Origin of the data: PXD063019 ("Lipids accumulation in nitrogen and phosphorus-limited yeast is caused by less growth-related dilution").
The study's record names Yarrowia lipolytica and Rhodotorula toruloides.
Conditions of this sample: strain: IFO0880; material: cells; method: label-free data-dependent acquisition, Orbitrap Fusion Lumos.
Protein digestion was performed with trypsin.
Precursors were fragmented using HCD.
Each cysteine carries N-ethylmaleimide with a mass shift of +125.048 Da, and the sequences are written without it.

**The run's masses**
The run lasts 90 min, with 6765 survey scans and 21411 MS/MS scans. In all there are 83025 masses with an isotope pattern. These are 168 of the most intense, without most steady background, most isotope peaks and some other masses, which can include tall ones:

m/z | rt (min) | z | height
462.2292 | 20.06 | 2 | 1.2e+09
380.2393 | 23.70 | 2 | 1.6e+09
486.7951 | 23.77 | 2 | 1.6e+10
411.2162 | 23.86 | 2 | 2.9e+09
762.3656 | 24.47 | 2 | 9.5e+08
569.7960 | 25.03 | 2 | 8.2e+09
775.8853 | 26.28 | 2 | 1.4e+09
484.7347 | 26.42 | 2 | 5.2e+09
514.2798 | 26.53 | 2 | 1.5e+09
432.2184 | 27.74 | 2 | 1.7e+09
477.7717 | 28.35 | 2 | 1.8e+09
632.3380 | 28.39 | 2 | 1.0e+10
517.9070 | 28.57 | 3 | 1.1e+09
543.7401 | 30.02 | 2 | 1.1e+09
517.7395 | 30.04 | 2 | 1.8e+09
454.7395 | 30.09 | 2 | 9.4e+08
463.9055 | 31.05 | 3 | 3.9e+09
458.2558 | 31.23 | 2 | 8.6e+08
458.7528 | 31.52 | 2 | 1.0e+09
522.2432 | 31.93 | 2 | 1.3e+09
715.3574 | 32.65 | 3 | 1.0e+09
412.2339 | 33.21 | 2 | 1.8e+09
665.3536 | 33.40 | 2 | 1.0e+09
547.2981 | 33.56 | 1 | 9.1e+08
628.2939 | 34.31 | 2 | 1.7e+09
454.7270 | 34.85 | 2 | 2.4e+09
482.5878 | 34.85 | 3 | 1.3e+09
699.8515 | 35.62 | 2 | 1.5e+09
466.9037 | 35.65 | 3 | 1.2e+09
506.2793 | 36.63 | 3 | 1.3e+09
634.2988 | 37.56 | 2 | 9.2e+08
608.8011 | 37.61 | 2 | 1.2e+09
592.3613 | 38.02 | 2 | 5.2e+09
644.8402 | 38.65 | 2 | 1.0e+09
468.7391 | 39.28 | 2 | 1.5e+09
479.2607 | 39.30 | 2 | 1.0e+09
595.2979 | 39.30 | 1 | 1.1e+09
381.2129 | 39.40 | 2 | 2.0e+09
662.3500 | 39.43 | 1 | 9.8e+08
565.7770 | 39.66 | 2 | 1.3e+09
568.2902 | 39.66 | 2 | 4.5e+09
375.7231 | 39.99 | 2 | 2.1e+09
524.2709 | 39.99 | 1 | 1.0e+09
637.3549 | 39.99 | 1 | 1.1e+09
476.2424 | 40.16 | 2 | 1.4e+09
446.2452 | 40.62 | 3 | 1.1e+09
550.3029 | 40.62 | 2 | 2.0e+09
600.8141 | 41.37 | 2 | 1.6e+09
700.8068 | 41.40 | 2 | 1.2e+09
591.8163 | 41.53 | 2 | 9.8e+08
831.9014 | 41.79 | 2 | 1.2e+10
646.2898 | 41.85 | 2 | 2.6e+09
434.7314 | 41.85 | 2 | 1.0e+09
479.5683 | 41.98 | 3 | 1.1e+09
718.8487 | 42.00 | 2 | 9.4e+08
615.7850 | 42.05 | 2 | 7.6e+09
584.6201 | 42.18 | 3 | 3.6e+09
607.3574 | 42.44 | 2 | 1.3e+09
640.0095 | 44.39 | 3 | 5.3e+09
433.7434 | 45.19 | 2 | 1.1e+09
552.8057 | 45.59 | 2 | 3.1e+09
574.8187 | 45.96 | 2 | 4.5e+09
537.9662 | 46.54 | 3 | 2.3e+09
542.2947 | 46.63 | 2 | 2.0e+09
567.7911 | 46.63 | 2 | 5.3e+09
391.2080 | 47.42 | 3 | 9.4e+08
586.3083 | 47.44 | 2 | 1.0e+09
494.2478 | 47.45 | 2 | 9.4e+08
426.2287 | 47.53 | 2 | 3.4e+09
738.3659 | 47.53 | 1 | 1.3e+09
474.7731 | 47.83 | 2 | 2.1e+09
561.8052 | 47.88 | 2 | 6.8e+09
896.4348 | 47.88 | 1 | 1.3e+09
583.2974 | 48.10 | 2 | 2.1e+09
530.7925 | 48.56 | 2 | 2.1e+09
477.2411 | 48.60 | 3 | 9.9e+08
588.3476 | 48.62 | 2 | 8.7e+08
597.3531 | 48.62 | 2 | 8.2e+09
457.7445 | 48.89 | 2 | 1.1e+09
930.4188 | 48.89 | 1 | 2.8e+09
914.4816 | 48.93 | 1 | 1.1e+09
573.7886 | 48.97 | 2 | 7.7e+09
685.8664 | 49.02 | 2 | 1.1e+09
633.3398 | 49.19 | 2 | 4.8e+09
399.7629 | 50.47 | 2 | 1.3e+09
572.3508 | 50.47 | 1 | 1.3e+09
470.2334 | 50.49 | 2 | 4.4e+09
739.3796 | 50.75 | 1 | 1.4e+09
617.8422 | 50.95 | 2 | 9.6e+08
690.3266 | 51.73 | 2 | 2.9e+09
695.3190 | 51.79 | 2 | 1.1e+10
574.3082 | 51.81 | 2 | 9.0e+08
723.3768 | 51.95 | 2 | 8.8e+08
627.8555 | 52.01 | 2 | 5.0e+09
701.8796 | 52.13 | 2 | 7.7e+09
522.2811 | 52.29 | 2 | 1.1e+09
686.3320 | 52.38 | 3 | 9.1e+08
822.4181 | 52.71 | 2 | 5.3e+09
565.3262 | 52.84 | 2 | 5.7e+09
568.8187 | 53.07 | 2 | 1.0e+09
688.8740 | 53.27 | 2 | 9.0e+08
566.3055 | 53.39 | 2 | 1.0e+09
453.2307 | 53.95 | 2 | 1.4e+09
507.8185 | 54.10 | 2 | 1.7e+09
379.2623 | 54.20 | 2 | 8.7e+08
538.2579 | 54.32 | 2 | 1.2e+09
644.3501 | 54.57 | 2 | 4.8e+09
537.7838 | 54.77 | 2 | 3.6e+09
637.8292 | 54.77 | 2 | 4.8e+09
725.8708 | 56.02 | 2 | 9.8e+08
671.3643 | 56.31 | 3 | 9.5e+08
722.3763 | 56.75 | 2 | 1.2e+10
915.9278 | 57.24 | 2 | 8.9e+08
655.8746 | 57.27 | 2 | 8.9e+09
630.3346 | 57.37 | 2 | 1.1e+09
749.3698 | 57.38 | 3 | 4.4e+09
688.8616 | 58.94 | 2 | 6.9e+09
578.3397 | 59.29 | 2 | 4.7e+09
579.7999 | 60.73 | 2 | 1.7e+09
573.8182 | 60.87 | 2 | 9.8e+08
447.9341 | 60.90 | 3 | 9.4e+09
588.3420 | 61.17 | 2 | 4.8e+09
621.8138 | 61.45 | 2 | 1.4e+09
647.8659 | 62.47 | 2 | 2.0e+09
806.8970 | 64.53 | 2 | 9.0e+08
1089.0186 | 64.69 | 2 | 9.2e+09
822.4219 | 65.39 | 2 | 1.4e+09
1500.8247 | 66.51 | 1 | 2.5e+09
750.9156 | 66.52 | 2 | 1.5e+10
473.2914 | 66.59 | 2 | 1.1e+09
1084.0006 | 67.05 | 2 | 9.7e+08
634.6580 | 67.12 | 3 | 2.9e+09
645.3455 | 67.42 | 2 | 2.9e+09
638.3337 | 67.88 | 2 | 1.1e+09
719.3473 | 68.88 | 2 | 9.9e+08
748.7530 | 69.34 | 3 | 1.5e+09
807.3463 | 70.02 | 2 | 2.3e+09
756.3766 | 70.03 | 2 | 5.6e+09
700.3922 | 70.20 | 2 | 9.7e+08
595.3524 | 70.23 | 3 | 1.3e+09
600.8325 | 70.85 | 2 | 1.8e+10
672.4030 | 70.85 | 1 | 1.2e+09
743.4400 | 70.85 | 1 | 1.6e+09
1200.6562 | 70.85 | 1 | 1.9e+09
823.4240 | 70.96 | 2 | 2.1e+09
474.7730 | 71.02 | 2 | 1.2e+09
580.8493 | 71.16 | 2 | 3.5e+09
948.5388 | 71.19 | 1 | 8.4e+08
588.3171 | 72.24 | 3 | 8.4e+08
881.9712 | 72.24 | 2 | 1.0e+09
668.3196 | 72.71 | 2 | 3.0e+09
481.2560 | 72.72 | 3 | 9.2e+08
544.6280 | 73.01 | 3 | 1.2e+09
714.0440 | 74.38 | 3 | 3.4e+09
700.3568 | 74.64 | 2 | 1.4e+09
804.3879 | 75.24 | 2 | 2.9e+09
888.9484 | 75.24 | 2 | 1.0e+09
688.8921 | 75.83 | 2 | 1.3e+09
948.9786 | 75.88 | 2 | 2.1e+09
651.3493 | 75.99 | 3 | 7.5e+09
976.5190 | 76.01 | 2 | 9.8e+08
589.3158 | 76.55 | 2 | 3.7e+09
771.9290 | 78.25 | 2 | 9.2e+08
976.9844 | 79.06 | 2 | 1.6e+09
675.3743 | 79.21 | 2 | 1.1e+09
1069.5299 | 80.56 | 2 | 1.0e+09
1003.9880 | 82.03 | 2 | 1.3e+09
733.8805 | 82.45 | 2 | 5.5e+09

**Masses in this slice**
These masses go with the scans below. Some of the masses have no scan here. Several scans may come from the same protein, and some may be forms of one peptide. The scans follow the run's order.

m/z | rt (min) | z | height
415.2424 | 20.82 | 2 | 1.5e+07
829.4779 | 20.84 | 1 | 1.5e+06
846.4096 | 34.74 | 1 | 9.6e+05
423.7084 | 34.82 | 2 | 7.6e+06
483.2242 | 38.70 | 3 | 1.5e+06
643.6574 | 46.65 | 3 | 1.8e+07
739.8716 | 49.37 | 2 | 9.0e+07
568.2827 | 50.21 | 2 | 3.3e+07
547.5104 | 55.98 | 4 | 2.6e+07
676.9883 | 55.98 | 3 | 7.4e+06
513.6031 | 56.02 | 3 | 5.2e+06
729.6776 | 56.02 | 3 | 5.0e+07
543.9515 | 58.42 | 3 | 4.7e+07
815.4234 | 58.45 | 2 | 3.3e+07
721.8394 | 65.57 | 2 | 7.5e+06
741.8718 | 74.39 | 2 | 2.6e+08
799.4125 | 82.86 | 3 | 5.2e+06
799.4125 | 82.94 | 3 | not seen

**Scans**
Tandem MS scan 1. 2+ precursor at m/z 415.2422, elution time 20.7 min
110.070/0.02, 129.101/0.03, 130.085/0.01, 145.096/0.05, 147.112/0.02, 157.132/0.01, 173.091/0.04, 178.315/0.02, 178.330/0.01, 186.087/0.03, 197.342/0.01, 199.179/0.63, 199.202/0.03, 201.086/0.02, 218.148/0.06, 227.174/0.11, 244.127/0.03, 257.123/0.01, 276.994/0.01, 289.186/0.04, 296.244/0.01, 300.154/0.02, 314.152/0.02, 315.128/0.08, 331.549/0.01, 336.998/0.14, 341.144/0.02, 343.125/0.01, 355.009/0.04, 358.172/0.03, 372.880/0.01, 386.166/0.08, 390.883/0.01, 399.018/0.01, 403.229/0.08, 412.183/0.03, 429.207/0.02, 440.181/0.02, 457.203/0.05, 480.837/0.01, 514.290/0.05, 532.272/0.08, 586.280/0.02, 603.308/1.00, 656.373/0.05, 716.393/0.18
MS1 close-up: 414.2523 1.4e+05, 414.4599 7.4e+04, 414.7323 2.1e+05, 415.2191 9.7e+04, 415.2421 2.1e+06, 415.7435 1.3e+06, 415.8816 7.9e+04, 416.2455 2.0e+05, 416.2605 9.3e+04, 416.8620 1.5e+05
Peptide call: LIAENAAK
How sure: 99%
Alternatives: none found
Fragment ions:
| m/z | ion |
|---|---|
| 603.308 | y6 |
| 199.179 | a2 |
| 716.393 | y7 |
| 227.174 | b2 |
| 403.229 | y4 |
| 532.272 | y5 |
| 386.166 | int AENA |
| 315.128 | int AEN |
| 218.148 | y2 |
| 173.091 | int AE-CO |
| 289.186 | y3 |
| 129.101 | y1-H2O |
| 186.087 | int NA |
| 147.112 | y1 |
| 586.280 | y6-NH3 |
| 201.086 | int AE |
| 257.123 | int NAA |
| 130.085 | y1-NH3 |

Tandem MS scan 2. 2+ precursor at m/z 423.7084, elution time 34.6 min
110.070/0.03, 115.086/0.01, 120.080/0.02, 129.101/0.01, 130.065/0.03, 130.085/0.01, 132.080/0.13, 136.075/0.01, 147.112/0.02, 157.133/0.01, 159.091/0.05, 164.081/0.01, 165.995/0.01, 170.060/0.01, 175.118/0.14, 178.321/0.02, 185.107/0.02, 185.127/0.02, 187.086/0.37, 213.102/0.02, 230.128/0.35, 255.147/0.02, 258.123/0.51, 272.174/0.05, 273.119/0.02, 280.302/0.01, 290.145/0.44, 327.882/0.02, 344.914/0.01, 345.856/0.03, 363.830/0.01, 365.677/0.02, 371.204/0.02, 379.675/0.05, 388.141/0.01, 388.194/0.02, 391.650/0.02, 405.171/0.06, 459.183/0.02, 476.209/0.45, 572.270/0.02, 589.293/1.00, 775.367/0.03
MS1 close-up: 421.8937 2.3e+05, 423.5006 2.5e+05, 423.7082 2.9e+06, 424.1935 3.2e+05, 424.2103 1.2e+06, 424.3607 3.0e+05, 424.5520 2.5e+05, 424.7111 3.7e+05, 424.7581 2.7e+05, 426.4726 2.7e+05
Peptide call: AWIADDR
How sure: 99%
Alternatives: none found
Fragment ions:
| m/z | ion |
|---|---|
| 589.293 | y5 |
| 258.123 | b2 |
| 476.209 | y4 |
| 290.145 | y2 |
| 230.128 | a2 |
| 175.118 | y1 |
| 405.171 | y3 |
| 379.675 | y6-NH3^2 |
| 159.091 | immonium W |
| 775.367 | y6 |
| 371.204 | b3 |
| 273.119 | y2-NH3 |
| 388.194 | y6^2 |
| 459.183 | y4-NH3 |
| 572.270 | y5-NH3 |
| 185.127 | int IA |
| 388.141 | y3-NH3 |
| 157.133 | int IA-CO |

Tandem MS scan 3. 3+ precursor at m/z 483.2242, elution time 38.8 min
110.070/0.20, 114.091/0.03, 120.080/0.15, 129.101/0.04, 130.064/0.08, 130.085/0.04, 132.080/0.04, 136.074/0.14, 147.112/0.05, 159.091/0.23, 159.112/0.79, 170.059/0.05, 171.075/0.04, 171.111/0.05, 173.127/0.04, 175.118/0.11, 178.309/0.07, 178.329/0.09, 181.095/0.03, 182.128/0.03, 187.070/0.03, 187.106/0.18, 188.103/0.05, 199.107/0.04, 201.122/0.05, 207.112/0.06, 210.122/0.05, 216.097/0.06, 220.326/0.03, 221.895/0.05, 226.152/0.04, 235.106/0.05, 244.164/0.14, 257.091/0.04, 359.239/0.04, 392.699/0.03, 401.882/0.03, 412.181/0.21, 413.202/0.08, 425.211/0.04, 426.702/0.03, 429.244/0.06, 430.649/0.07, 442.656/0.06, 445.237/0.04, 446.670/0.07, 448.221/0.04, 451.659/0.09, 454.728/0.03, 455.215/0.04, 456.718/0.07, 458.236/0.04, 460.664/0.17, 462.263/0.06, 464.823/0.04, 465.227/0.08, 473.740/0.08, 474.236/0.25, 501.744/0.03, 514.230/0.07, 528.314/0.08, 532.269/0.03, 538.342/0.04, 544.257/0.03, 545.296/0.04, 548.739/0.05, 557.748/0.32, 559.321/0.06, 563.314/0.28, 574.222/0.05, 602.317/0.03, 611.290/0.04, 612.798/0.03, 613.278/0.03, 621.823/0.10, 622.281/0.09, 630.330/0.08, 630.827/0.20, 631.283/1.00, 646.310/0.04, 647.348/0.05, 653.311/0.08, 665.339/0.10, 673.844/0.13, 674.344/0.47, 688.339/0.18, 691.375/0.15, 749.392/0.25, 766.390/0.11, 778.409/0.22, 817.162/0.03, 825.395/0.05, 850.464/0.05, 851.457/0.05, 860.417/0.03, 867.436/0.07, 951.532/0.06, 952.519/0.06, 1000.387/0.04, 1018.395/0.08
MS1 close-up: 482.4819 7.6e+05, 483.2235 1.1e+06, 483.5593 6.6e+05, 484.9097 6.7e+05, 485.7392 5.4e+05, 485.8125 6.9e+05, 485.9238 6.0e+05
Peptide call: SVFSDSHGWSNPK
How sure: 99%
Alternatives: none found
Fragment ions:
| m/z | ion |
|---|---|
| 631.283 | y11^2 |
| 159.112 | a2 |
| 557.748 | y10^2 |
| 159.091 | immonium W |
| 110.070 | immonium H |
| 688.339 | y6 |
| 187.106 | b2 |
| 120.080 | immonium F |
| 244.164 | y2 |
| 622.281 | y11-H2O^2 |
| 413.202 | y7^2 |
| 456.718 | y8^2 |
| 514.230 | y9^2 |
| 147.112 | y1 |
| 548.739 | y10-H2O^2 |
| 825.395 | y7 |
| 226.152 | y2-H2O |
| 129.101 | y1-H2O |
| 130.085 | y1-NH3 |
| 445.237 | y4 |

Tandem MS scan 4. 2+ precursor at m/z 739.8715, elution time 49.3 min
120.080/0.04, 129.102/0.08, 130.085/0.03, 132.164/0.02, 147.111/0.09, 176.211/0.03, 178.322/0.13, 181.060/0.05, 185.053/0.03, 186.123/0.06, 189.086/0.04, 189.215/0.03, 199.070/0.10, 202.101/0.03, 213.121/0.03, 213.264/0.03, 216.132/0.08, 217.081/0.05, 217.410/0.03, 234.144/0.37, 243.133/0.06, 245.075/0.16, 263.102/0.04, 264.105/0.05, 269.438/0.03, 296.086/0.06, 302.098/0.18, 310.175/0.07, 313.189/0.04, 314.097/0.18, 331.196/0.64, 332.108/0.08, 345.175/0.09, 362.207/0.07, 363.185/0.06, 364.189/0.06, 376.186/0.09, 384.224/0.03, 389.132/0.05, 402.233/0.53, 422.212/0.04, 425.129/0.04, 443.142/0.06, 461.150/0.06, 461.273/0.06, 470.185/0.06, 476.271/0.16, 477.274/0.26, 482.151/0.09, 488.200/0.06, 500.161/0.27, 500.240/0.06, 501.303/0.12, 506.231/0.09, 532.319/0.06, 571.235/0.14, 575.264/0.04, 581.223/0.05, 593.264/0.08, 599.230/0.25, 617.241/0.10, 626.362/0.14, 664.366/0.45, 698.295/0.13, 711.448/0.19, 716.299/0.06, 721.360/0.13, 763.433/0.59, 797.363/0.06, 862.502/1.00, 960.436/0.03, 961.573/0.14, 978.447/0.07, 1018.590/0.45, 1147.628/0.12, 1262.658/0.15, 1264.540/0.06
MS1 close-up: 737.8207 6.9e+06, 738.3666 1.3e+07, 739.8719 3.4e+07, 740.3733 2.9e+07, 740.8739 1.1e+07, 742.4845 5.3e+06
Peptide call: ESDEGVVVYVAPSK
How sure: 99%
Alternatives: none found
Fragment ions:
| m/z | ion |
|---|---|
| 862.502 | y8 |
| 331.196 | y3 |
| 763.433 | y7 |
| 402.233 | y4 |
| 664.366 | y6 |
| 1018.590 | y10 |
| 234.144 | y2 |
| 500.161 | b5-H2O |
| 599.230 | b6-H2O |
| 314.097 | b3-H2O |
| 302.098 | int DEG |
| 245.075 | int DE |
| 1262.658 | y12 |
| 961.573 | y9 |
| 698.295 | b7-H2O |
| 1147.628 | y11 |
| 501.303 | y5 |
| 617.241 | b6 |
| 199.070 | b2-H2O |
| 147.111 | y1 |
| 216.132 | y2-H2O |
| 332.108 | b3 |
| 129.102 | y1-H2O |
| 362.207 | int VVY |
| 978.447 | b9 |
| 797.363 | b8-H2O |
| 443.142 | b4-H2O |
| 461.150 | b4 |
| 461.273 | int VVVY |
| 716.299 | b7 |
| 217.081 | b2 |
| 389.132 | int SDEG |
| 189.086 | a2 |
| 313.189 | y3-H2O |
| 130.085 | y1-NH3 |
| 384.224 | y4-H2O |
| 960.436 | b9-H2O |

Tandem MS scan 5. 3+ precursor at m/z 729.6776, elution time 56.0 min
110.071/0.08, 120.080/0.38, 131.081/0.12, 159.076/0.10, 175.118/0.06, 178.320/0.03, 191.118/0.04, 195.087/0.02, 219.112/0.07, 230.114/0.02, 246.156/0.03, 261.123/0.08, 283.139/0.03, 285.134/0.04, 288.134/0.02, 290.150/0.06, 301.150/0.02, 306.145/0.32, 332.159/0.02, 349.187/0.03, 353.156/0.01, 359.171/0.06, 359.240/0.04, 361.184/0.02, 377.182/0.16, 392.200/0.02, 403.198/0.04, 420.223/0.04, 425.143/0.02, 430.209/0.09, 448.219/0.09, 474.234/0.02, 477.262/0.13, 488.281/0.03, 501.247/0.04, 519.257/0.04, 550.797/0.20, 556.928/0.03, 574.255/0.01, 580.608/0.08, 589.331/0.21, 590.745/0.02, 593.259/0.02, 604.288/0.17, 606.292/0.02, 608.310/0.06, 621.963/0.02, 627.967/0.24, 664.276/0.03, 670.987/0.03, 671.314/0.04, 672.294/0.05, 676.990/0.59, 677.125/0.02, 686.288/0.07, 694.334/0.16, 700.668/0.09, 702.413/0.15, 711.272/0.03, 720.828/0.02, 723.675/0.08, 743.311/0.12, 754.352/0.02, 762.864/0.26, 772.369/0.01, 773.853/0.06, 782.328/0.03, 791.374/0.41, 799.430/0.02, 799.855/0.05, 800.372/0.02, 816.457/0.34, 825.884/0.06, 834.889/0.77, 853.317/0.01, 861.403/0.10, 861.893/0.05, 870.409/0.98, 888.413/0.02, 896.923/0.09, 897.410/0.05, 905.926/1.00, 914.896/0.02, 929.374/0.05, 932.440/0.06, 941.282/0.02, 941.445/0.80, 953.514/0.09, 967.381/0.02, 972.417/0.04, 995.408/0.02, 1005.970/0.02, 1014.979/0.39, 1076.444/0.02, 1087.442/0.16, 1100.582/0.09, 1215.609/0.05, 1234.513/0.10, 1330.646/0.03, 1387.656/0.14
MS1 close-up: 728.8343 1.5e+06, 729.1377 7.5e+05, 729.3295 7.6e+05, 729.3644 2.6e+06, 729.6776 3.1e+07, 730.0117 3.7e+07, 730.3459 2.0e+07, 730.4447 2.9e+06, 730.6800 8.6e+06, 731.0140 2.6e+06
Peptide call: SAFAAASGHGDDFHNITELAR
How sure: 99%
Alternatives: none found
Fragment ions:
| m/z | ion |
|---|---|
| 905.926 | y17^2 |
| 870.409 | y16^2 |
| 941.445 | y18^2 |
| 834.889 | y15^2 |
| 676.990 | y19^3 |
| 791.374 | y14^2 |
| 1014.979 | y19^2 |
| 120.080 | immonium F |
| 816.457 | y7 |
| 306.145 | b3 |
| 762.864 | y13^2 |
| 627.967 | y18^3 |
| 589.331 | y5 |
| 550.797 | y9^2 |
| 377.182 | b4 |
| 1087.442 | b12 |
| 694.334 | y12^2 |
| 702.413 | y6 |
| 1387.656 | y12 |
| 477.262 | y8^2 |
| 743.311 | b15^2 |
| 131.081 | a2 |
| 861.403 | y16-H2O^2 |
| 159.076 | b2 |
| 1234.513 | b13 |
| 448.219 | b5 |
| 896.923 | y17-H2O^2 |
| 1100.582 | y9 |
| 953.514 | y8 |
| 430.209 | b5-H2O |
| 700.668 | y20^3 |
| 723.675 | p-H2O^3 |
| 110.071 | immonium H |
| 686.288 | b14^2 |
| 219.112 | int AF |
| 290.150 | int AFA |
| 359.171 | b4-H2O |
| 608.310 | y10^2 |
| 825.884 | y15-H2O^2 |
| 175.118 | y1 |
| 932.440 | y18-H2O^2 |
| 897.410 | y17-NH3^2 |
| 861.893 | y16-NH3^2 |
| 1215.609 | y10 |
| 799.855 | b16^2 |
| 501.247 | b6-H2O |
| 420.223 | a5 |
| 972.417 | b11 |
| 359.240 | y3 |
| 191.118 | int AF-CO |
| 519.257 | b6 |
| 285.134 | int FH |
| 488.281 | y4 |
| 349.187 | a4 |
| 1330.646 | y11 |
| 246.156 | y2 |
| 1005.970 | y19-H2O^2 |
| 361.184 | int AFAA |
| 301.150 | int AAAS |
| 799.430 | y7-NH3 |
| 425.143 | int HGDD |
| 606.292 | b7 |
| 914.896 | b18^2 |
| 195.087 | int GH |
| 288.134 | b3-H2O |
| 754.352 | y13-NH3^2 |
| 800.372 | b9 |
| 230.114 | int AAS |
| 772.369 | a9 |
| 353.156 | int ASGH |

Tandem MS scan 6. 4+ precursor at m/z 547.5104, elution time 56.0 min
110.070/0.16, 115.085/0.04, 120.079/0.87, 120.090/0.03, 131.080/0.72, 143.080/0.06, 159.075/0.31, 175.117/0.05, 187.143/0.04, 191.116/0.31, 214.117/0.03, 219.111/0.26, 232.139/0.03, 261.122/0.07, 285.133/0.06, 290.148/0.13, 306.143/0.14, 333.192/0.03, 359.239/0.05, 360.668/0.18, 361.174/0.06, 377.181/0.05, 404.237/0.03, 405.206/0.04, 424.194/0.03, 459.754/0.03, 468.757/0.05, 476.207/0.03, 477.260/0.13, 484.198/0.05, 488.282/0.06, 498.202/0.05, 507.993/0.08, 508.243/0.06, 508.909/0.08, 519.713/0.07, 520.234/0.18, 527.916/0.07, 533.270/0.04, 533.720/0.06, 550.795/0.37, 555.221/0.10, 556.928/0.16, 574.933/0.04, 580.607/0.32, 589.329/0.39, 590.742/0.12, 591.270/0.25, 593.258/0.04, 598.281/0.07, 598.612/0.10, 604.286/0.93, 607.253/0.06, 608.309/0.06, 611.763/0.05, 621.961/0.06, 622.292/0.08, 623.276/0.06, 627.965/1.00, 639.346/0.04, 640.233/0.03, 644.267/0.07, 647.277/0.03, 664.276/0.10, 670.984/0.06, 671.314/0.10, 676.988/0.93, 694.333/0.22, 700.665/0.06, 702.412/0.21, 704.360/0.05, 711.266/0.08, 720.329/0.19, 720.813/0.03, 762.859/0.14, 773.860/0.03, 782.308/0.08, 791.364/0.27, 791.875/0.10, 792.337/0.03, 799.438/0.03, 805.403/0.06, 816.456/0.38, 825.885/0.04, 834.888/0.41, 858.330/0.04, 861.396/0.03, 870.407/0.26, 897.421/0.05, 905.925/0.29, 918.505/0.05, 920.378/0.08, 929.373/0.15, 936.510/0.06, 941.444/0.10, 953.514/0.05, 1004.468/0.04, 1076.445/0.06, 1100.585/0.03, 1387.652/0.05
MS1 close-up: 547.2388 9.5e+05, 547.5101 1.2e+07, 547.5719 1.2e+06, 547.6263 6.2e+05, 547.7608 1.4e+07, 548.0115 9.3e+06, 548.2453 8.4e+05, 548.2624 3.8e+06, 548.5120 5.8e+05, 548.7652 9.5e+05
The same neutral mass as scan 5, in a different charge state and at about the same time. The peaks in common include scan 5's y13^2, y15^2, y16^2, y17^2, y18^2, y18^3, y19^3 and y20^3.
Peptide call: SAFAAASGHGDDFHNITELAR
How sure: 99%
Alternatives: none found
Fragment ions:
| m/z | ion |
|---|---|
| 627.965 | y18^3 |
| 604.286 | y17^3 |
| 676.988 | y19^3 |
| 120.079 | immonium F |
| 131.080 | a2 |
| 834.888 | y15^2 |
| 589.329 | y5 |
| 816.456 | y7 |
| 550.795 | y9^2 |
| 580.607 | y16^3 |
| 159.075 | b2 |
| 191.116 | int AF-CO |
| 905.925 | y17^2 |
| 870.407 | y16^2 |
| 219.111 | int AF |
| 694.333 | y12^2 |
| 702.412 | y6 |
| 110.070 | immonium H |
| 556.928 | y15^3 |
| 306.143 | b3 |
| 762.859 | y13^2 |
| 477.260 | y8^2 |
| 290.148 | int AFA |
| 941.444 | y18^2 |
| 507.993 | y19^4 |
| 508.909 | y13^3 |
| 527.916 | y14^3 |
| 488.282 | y4 |
| 700.665 | y20^3 |
| 143.080 | int AA |
| 508.243 | y19^4+i |
| 608.309 | y10^2 |
| 285.133 | int FH |
| 175.117 | y1 |
| 359.239 | y3 |
| 1387.652 | y12 |
| 377.181 | b4 |
| 953.514 | y8 |
| 115.085 | int AA-CO |
| 825.885 | y15-H2O^2 |
| 1100.585 | y9 |
| 861.396 | y16-H2O^2 |
| 214.117 | int AAA |
Further peaks fit a co-eluting peptide: VHEYDFEPFEDGR, 3+, precursor 547.24. Ions: y2 232.139, y4 476.207, y5 623.276, b5 644.267, y6 720.329, b7 920.378

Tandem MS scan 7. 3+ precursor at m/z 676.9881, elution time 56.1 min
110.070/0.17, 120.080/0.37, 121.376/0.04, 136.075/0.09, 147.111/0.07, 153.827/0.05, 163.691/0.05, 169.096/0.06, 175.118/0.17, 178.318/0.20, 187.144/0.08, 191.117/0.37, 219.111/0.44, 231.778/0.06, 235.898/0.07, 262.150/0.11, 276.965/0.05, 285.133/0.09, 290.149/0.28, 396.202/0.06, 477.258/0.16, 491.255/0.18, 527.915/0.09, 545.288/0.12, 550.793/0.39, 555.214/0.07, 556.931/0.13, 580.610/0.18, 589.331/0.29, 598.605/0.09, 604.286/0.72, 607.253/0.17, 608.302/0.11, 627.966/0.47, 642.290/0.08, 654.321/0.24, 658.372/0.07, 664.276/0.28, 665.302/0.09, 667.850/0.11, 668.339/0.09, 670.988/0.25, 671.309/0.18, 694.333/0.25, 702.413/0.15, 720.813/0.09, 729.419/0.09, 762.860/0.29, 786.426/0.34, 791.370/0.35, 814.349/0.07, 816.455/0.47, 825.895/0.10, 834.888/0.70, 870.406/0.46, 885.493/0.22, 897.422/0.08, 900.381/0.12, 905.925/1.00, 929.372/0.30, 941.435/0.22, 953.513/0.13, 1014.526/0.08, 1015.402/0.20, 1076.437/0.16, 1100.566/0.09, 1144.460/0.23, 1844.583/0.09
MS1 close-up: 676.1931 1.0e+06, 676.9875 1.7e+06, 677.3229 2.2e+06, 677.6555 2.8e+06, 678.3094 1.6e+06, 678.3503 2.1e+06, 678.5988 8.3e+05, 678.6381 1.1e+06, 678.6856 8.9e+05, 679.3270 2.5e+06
Compared with scan 5, the neutral mass is about 158.07 Da lighter. Recurring here: that scan's y12^2, y13^2, y14^2, y15^2, y16^2, y17^2, y18^2 and y18^3. Moved by the same mass: scan 5's b4 to 219.111 (b2 here), b5 to 290.149 (b3 here), b9 to 642.290 (b7 here), b11 to 814.349 (b9 here), b12 to 929.372 (b10 here).
Peptide call: FAAASGHGDDFHNITELAR
How sure: 99%
Alternatives: none found
Fragment ions:
| m/z | ion |
|---|---|
| 905.925 | y17^2 |
| 604.286 | y17^3 |
| 834.888 | y15^2 |
| 816.455 | y7 |
| 627.966 | y18^3 |
| 870.406 | y16^2 |
| 219.111 | b2 |
| 550.793 | y9^2 |
| 191.117 | a2 |
| 120.080 | immonium F |
| 791.370 | y14^2 |
| 929.372 | b10 |
| 589.331 | y5 |
| 762.860 | y13^2 |
| 664.276 | b13^2 |
| 290.149 | b3 |
| 670.988 | p-H2O^3 |
| 694.333 | y12^2 |
| 941.435 | y18^2 |
| 580.610 | y16^3 |
| 671.309 | p-NH3^3 |
| 175.118 | y1 |
| 607.253 | b12^2 |
| 110.070 | immonium H |
| 477.258 | y8^2 |
| 1076.437 | b11 |
| 702.413 | y6 |
| 953.513 | y8 |
| 608.302 | y10^2 |
| 720.813 | b14^2 |
| 285.133 | int FH |
| 642.290 | b7 |
| 814.349 | b9 |

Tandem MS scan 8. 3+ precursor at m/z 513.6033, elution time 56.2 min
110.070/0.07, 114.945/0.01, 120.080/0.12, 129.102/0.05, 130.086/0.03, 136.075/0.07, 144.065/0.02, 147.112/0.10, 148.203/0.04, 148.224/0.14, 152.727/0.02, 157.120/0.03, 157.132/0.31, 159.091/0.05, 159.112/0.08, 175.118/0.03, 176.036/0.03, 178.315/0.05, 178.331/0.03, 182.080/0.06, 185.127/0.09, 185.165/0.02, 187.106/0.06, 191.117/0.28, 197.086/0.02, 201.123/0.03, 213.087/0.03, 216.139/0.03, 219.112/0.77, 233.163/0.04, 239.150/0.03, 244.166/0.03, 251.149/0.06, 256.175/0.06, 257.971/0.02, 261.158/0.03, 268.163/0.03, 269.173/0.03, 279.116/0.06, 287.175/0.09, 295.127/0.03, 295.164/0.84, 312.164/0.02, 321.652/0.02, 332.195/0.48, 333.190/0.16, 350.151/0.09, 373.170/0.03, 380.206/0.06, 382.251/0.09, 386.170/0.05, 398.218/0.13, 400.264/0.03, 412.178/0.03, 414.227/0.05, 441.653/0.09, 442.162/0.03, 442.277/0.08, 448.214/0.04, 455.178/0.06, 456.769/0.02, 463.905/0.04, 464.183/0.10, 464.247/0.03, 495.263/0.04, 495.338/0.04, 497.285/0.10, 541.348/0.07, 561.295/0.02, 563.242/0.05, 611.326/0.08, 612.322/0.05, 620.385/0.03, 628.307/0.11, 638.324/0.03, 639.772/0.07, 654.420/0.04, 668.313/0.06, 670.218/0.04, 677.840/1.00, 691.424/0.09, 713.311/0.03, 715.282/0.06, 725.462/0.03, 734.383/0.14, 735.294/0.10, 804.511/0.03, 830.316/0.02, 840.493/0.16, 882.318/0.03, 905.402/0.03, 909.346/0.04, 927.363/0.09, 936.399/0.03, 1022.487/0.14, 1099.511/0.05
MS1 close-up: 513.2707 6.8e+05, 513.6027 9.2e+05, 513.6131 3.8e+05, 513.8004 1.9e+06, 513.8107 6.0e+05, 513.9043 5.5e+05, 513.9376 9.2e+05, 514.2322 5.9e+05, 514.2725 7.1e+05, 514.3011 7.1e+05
Peptide call: ALVRPPGLGDDDWK
How sure: 99%
Alternatives: none found
Fragment ions:
| m/z | ion |
|---|---|
| 677.840 | y12^2 |
| 157.132 | a2 |
| 333.190 | y2 |
| 734.383 | y13^2 |
| 628.307 | y11^2 |
| 147.112 | y1 |
| 735.294 | y6 |
| 691.424 | b7 |
| 185.127 | b2 |
| 159.091 | immonium W |
| 129.102 | y1-H2O |
| 563.242 | y4 |
| 1099.511 | y10 |
| 448.214 | y3 |
| 130.086 | y1-NH3 |
| 804.511 | b8 |
| 905.402 | y8 |

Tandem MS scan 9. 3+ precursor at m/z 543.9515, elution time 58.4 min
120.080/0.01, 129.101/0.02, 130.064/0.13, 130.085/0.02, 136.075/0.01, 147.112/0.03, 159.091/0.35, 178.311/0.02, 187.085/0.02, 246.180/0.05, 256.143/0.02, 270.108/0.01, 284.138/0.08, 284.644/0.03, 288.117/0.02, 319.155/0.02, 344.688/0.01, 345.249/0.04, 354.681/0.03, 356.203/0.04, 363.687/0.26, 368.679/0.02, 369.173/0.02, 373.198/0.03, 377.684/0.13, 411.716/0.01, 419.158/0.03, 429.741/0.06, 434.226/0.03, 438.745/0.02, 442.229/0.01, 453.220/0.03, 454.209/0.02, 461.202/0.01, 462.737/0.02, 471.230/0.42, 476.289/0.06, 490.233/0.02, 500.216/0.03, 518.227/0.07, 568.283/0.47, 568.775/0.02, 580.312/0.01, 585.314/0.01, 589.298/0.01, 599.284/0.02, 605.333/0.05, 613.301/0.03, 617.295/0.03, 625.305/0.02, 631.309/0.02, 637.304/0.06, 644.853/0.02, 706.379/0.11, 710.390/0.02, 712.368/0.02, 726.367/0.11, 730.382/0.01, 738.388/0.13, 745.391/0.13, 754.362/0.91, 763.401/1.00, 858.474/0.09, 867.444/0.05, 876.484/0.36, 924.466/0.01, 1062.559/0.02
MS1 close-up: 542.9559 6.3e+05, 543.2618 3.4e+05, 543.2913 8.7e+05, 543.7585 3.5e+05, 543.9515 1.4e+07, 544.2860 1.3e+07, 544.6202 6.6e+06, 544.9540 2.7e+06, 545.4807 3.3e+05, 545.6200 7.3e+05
Peptide call: RAQDPWLGTEMVVK
How sure: 99%
Alternatives: none found
Fragment ions:
| m/z | ion |
|---|---|
| 763.401 | y7 |
| 754.362 | b6 |
| 568.283 | b5 |
| 471.230 | b4 |
| 876.484 | y8 |
| 159.091 | immonium W |
| 745.391 | y7-H2O |
| 377.684 | b6^2 |
| 726.367 | a6 |
| 706.379 | y6 |
| 858.474 | y8-H2O |
| 284.138 | int PW |
| 429.741 | y8-H2O^2 |
| 476.289 | y4 |
| 867.444 | b7 |
| 246.180 | y2 |
| 605.333 | y5 |
| 345.249 | y3 |
| 356.203 | b3 |
| 419.158 | int GTEM |
| 147.112 | y1 |
| 284.644 | b5^2 |
| 373.198 | y7-H2O^2 |
| 434.226 | b7^2 |
| 453.220 | b4-H2O |
| 256.143 | int PW-CO |
| 368.679 | b6-H2O^2 |
| 1062.559 | y9 |
| 129.101 | y1-H2O |
| 462.737 | b8^2 |
| 130.085 | y1-NH3 |
| 369.173 | b6-NH3^2 |
| 438.745 | y8^2 |
| 568.775 | b10-H2O^2 |
| 288.117 | int GTE |
| 270.108 | int GTE-H2O |
| 924.466 | b8 |
| 580.312 | y10^2 |
| 344.688 | y6-H2O^2 |
| 461.202 | int TEMV |

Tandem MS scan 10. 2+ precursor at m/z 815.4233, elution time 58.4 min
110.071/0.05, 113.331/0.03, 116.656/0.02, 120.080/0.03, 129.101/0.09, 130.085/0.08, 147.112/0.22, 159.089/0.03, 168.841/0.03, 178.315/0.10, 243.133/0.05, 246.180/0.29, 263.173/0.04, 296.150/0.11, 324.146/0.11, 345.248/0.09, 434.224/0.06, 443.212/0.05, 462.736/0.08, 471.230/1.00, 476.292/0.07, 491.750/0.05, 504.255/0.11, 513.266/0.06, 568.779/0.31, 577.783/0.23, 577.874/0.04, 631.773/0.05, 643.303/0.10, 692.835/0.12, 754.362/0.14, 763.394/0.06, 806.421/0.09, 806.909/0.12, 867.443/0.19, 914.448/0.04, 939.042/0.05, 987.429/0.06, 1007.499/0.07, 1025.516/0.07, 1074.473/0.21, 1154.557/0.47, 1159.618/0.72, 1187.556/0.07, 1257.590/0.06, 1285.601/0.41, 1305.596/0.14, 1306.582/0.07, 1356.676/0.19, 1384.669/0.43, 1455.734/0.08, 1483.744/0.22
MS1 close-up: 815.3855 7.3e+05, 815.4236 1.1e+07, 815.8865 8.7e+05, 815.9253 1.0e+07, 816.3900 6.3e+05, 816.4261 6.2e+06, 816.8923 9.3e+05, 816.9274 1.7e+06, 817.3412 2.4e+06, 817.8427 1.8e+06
The same neutral mass as scan 9, in a different charge state and at about the same time. Shared peaks include scan 9's b7, b7^2, b8^2, y1, y2, y3, y4 and y7.
Peptide call: RAQDPWLGTEMVVK
How sure: 99%
Alternatives: none found
Fragment ions:
| m/z | ion |
|---|---|
| 471.230 | b4 |
| 1159.618 | y10 |
| 1154.557 | b10 |
| 1384.669 | b12 |
| 1285.601 | b11 |
| 568.779 | b10-H2O^2 |
| 246.180 | y2 |
| 577.783 | b10^2 |
| 147.112 | y1 |
| 1483.744 | b13 |
| 867.443 | b7 |
| 1356.676 | a12 |
| 754.362 | b6 |
| 806.909 | p-NH3^2 |
| 692.835 | b12^2 |
| 504.255 | b9-H2O^2 |
| 643.303 | b11^2 |
| 806.421 | p-H2O^2 |
| 129.101 | y1-H2O |
| 345.248 | y3 |
| 1455.734 | y13-H2O |
| 130.085 | y1-NH3 |
| 462.736 | b8^2 |
| 476.292 | y4 |
| 1025.516 | b9 |
| 1007.499 | b9-H2O |
| 763.394 | y7 |
| 434.224 | b7^2 |
| 513.266 | b9^2 |
| 159.089 | immonium W |

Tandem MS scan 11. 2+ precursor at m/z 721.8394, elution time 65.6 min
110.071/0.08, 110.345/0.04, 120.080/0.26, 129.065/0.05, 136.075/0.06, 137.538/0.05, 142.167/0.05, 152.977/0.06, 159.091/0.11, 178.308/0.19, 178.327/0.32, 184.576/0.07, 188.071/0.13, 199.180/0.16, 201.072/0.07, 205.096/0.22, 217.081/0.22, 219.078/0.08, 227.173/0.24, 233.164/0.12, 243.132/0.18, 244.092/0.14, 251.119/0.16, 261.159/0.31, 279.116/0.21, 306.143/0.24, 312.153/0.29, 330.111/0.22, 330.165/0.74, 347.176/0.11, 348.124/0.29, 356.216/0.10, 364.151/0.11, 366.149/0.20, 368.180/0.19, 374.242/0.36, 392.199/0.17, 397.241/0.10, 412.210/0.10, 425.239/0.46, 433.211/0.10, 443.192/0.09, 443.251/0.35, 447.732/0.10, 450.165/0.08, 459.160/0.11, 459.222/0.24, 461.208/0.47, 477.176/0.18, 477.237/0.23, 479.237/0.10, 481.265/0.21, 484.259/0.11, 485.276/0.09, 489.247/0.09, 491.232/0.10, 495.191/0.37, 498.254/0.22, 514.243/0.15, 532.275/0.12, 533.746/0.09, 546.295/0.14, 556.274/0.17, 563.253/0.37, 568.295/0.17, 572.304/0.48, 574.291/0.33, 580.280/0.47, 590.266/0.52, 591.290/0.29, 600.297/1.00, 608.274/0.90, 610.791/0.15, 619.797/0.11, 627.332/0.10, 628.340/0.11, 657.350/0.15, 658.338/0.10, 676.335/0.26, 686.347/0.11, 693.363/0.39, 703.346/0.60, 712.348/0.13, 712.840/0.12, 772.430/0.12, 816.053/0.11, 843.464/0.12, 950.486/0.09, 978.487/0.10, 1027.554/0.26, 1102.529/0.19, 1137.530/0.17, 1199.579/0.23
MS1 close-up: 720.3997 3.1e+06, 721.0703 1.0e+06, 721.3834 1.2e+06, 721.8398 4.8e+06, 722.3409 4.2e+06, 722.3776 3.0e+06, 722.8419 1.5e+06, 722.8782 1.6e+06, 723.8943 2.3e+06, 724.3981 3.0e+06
Peptide call: AGDPSM[Oxidation]QLLHATW
How sure: 99%
Alternatives: none found
Fragment ions:
| m/z | ion |
|---|---|
| 600.297 | y10^2 |
| 591.290 | y10-H2O^2 |
| 306.143 | y2 |
| 1199.579 | y10 |
| 205.096 | y1 |
| 1102.529 | y9 |
| 568.295 | y10-CH4SO^2 |
| 1137.530 | b11 |
| 514.243 | y4 |
| 610.791 | b12-H2O^2 |
| 244.092 | b3 |
| 712.840 | p-H2O^2 |
| 159.091 | immonium W |
| 619.797 | b12^2 |
| 627.332 | y5 |
| 533.746 | b10^2 |
| 110.071 | immonium H |
| 129.065 | b2 |

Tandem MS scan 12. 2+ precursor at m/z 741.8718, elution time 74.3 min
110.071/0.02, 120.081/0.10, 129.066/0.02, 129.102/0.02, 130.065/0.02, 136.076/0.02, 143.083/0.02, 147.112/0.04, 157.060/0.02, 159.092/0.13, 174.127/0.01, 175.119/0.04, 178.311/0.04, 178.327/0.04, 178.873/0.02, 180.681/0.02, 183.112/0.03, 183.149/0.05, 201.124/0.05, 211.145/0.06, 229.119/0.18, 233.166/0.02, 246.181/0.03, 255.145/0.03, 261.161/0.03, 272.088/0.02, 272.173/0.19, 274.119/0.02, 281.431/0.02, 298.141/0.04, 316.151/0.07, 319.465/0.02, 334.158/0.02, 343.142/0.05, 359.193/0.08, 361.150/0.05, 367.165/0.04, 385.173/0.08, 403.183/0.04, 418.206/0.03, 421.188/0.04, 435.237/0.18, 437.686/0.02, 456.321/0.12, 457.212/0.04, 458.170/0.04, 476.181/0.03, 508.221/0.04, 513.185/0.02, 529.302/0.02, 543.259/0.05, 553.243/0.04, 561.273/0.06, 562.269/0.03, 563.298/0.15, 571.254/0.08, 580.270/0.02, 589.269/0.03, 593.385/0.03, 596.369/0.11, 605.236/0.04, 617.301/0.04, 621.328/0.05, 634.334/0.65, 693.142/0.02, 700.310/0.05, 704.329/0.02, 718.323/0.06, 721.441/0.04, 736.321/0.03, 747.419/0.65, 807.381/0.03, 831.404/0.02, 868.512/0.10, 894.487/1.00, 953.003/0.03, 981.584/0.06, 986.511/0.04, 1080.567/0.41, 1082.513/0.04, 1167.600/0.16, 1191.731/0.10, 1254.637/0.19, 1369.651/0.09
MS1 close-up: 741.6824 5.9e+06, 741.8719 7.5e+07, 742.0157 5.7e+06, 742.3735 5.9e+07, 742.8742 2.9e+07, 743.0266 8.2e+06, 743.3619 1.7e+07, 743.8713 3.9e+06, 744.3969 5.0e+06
Peptide call: LDSSWFIAQYPR
How sure: 99%
Alternatives: none found
Fragment ions:
| m/z | ion |
|---|---|
| 894.487 | y7 |
| 747.419 | y6 |
| 634.334 | y5 |
| 1080.567 | y8 |
| 1254.637 | y10 |
| 272.173 | y2 |
| 229.119 | b2 |
| 435.237 | y3 |
| 1167.600 | y9 |
| 563.298 | y4 |
| 159.092 | immonium W |
| 120.081 | immonium F |
| 1369.651 | y11 |
| 571.254 | b5-H2O |
| 385.173 | b4-H2O |
| 316.151 | b3 |
| 718.323 | b6-H2O |
| 561.273 | a5 |
| 343.142 | int SSW-H2O |
| 201.124 | a2 |
| 361.150 | int SSW |
| 298.141 | b3-H2O |
| 175.119 | y1 |
| 508.221 | int SSWF |
| 421.188 | int SWF |
| 617.301 | y5-NH3 |
| 403.183 | b4 |
| 589.269 | b5 |
| 255.145 | y2-NH3 |
| 261.161 | int FI |
| 418.206 | y3-NH3 |
| 476.181 | int DSSW |
| 831.404 | b7-H2O |
| 334.158 | int WF |
| 274.119 | int SW |
| 136.076 | immonium Y |
| 233.166 | int FI-CO |

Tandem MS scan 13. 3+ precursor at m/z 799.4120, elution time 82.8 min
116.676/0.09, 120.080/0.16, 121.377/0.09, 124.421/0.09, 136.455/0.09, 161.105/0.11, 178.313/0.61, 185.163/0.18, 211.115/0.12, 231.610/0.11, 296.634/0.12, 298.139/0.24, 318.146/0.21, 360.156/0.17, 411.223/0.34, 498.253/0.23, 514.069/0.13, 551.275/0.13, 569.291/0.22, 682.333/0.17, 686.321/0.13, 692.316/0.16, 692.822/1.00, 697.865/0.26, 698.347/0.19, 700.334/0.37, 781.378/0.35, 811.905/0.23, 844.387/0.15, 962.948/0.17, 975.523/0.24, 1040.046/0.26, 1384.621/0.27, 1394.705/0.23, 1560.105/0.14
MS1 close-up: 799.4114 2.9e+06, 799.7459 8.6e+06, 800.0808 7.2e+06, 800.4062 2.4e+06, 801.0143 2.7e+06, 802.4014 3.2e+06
Peptide call: M[Oxidation]AVETLLDLPQLAVSHASASGNR
How sure: 60%
Alternatives: none found
Fragment ions:
| m/z | ion |
|---|---|
| 781.378 | y8-H2O |
| 697.865 | y14^2 |
| 1040.046 | y20^2 |
| 975.523 | y19^2 |
| 811.905 | y16^2 |
| 1394.705 | y14 |
| 318.146 | b3 |

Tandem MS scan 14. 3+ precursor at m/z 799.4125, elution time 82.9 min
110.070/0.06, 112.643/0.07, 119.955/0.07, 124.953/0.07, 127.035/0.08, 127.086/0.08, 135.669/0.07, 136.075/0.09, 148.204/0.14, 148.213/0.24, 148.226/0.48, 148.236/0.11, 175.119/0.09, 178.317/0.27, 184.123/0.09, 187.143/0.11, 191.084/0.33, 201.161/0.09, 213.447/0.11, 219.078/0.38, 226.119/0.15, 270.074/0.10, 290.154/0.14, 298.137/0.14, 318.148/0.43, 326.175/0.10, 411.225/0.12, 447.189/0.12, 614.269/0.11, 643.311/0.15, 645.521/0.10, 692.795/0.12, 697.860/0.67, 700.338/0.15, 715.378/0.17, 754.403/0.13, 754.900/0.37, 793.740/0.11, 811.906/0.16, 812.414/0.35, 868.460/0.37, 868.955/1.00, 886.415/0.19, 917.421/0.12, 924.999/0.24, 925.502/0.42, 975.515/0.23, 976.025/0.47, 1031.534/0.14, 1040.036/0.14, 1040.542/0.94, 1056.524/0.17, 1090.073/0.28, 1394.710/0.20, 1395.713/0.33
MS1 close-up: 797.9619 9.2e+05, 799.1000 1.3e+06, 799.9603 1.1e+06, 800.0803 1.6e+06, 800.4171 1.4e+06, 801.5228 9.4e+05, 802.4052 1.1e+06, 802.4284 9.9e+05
Peptide call: M[Oxidation]AVETLLDLPQLAVSHASASGNR
How sure: 99%
Alternatives: none found
Fragment ions:
| m/z | ion |
|---|---|
| 697.860 | y14^2 |
| 976.025 | y19^2+i |
| 318.148 | b3 |
| 925.502 | y18^2+i |
| 219.078 | b2 |
| 868.460 | y17^2 |
| 191.084 | a2 |
| 1395.713 | y14+i |
| 924.999 | y18^2 |
| 975.515 | y19^2 |
| 1394.710 | y14 |
| 886.415 | y9 |
| 1056.524 | y11 |
| 811.906 | y16^2 |
| 643.311 | b6-H2O |
| 290.154 | a3 |
| 1040.036 | y20^2 |
| 1031.534 | y20-NH3^2 |
| 754.403 | y15^2 |
| 447.189 | b4 |
| 793.740 | p-NH3^3 |
| 175.119 | y1 |
| 110.070 | immonium H |

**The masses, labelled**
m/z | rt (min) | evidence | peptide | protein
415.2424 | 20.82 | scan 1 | LIAENAAK | BY PROTMAP: gi|472583546|gb|EMS21179.1| DNA/RNA helicase, DEAD/DEAH box type [Rhodosporidium toruloides NP11] gi|647396907|emb|CDR39593.1| RHTO0S04e06854g1_1 [Rhodosporidium toruloides] (A0A0K3C7H4)
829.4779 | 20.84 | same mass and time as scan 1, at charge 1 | LIAENAAK | BY PROTMAP: gi|472583546|gb|EMS21179.1| DNA/RNA helicase, DEAD/DEAH box type [Rhodosporidium toruloides NP11] gi|647396907|emb|CDR39593.1| RHTO0S04e06854g1_1 [Rhodosporidium toruloides] (A0A0K3C7H4)
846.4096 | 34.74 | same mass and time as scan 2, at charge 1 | AWIADDR | BY PROTMAP: gi|472583546|gb|EMS21179.1| DNA/RNA helicase, DEAD/DEAH box type [Rhodosporidium toruloides NP11] gi|647396907|emb|CDR39593.1| RHTO0S04e06854g1_1 [Rhodosporidium toruloides] (A0A0K3C7H4)
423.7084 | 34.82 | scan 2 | AWIADDR | BY PROTMAP: gi|472583546|gb|EMS21179.1| DNA/RNA helicase, DEAD/DEAH box type [Rhodosporidium toruloides NP11] gi|647396907|emb|CDR39593.1| RHTO0S04e06854g1_1 [Rhodosporidium toruloides] (A0A0K3C7H4)
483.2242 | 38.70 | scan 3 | SVFSDSHGWSNPK | BY PROTMAP: gi|472583546|gb|EMS21179.1| DNA/RNA helicase, DEAD/DEAH box type [Rhodosporidium toruloides NP11] gi|647396907|emb|CDR39593.1| RHTO0S04e06854g1_1 [Rhodosporidium toruloides] (A0A0K3C7H4)
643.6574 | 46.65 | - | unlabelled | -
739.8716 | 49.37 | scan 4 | ESDEGVVVYVAPSK | BY PROTMAP: gi|472583546|gb|EMS21179.1| DNA/RNA helicase, DEAD/DEAH box type [Rhodosporidium toruloides NP11] gi|647396907|emb|CDR39593.1| RHTO0S04e06854g1_1 [Rhodosporidium toruloides] (A0A0K3C7H4)
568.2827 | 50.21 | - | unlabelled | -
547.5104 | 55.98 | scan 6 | SAFAAASGHGDDFHNITELAR | BY PROTMAP: gi|472583546|gb|EMS21179.1| DNA/RNA helicase, DEAD/DEAH box type [Rhodosporidium toruloides NP11] gi|647396907|emb|CDR39593.1| RHTO0S04e06854g1_1 [Rhodosporidium toruloides] (A0A0K3C7H4)
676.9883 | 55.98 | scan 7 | FAAASGHGDDFHNITELAR | BY PROTMAP: gi|472583546|gb|EMS21179.1| DNA/RNA helicase, DEAD/DEAH box type [Rhodosporidium toruloides NP11] gi|647396907|emb|CDR39593.1| RHTO0S04e06854g1_1 [Rhodosporidium toruloides] (A0A0K3C7H4)
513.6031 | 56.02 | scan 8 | ALVRPPGLGDDDWK | BY PROTMAP: gi|472583546|gb|EMS21179.1| DNA/RNA helicase, DEAD/DEAH box type [Rhodosporidium toruloides NP11] gi|647396907|emb|CDR39593.1| RHTO0S04e06854g1_1 [Rhodosporidium toruloides] (A0A0K3C7H4)
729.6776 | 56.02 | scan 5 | SAFAAASGHGDDFHNITELAR | BY PROTMAP: gi|472583546|gb|EMS21179.1| DNA/RNA helicase, DEAD/DEAH box type [Rhodosporidium toruloides NP11] gi|647396907|emb|CDR39593.1| RHTO0S04e06854g1_1 [Rhodosporidium toruloides] (A0A0K3C7H4)
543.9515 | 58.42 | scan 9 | RAQDPWLGTEMVVK | BY PROTMAP: gi|472583546|gb|EMS21179.1| DNA/RNA helicase, DEAD/DEAH box type [Rhodosporidium toruloides NP11] gi|647396907|emb|CDR39593.1| RHTO0S04e06854g1_1 [Rhodosporidium toruloides] (A0A0K3C7H4)
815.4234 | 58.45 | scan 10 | RAQDPWLGTEMVVK | BY PROTMAP: gi|472583546|gb|EMS21179.1| DNA/RNA helicase, DEAD/DEAH box type [Rhodosporidium toruloides NP11] gi|647396907|emb|CDR39593.1| RHTO0S04e06854g1_1 [Rhodosporidium toruloides] (A0A0K3C7H4)
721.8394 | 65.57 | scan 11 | AGDPSM[Oxidation]QLLHATW | BY PROTMAP: gi|472583546|gb|EMS21179.1| DNA/RNA helicase, DEAD/DEAH box type [Rhodosporidium toruloides NP11] gi|647396907|emb|CDR39593.1| RHTO0S04e06854g1_1 [Rhodosporidium toruloides] (A0A0K3C7H4)
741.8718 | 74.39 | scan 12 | LDSSWFIAQYPR | BY PROTMAP: gi|472583546|gb|EMS21179.1| DNA/RNA helicase, DEAD/DEAH box type [Rhodosporidium toruloides NP11] gi|647396907|emb|CDR39593.1| RHTO0S04e06854g1_1 [Rhodosporidium toruloides] (A0A0K3C7H4)
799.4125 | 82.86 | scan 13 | M[Oxidation]AVETLLDLPQLAVSHASASGNR (uncertain) | BY PROTMAP: gi|472583546|gb|EMS21179.1| DNA/RNA helicase, DEAD/DEAH box type [Rhodosporidium toruloides NP11] gi|647396907|emb|CDR39593.1| RHTO0S04e06854g1_1 [Rhodosporidium toruloides] (A0A0K3C7H4), if the peptide is right
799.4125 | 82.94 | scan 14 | M[Oxidation]AVETLLDLPQLAVSHASASGNR | BY PROTMAP: gi|472583546|gb|EMS21179.1| DNA/RNA helicase, DEAD/DEAH box type [Rhodosporidium toruloides NP11] gi|647396907|emb|CDR39593.1| RHTO0S04e06854g1_1 [Rhodosporidium toruloides] (A0A0K3C7H4)

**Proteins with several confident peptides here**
- Scans 1, 2, 3, 4, 5, 6, 7, 8, 9, 10, 11, 12 and 14: 11 peptides of BY PROTMAP: gi|472583546|gb|EMS21179.1| DNA/RNA helicase, DEAD/DEAH box type [Rhodosporidium toruloides NP11] gi|647396907|emb|CDR39593.1| RHTO0S04e06854g1_1 [Rhodosporidium toruloides] (FGENESH: predicted gene_1.276, A0A0K3C7H4). These scans cover residues 24-35, 70-82, 462-474, 600-607, 647-660, 668-674, 893-906, 1462-1484, 1665-1685 and 1797-1810 of its 1831 residues. Scan 13 may belong here too.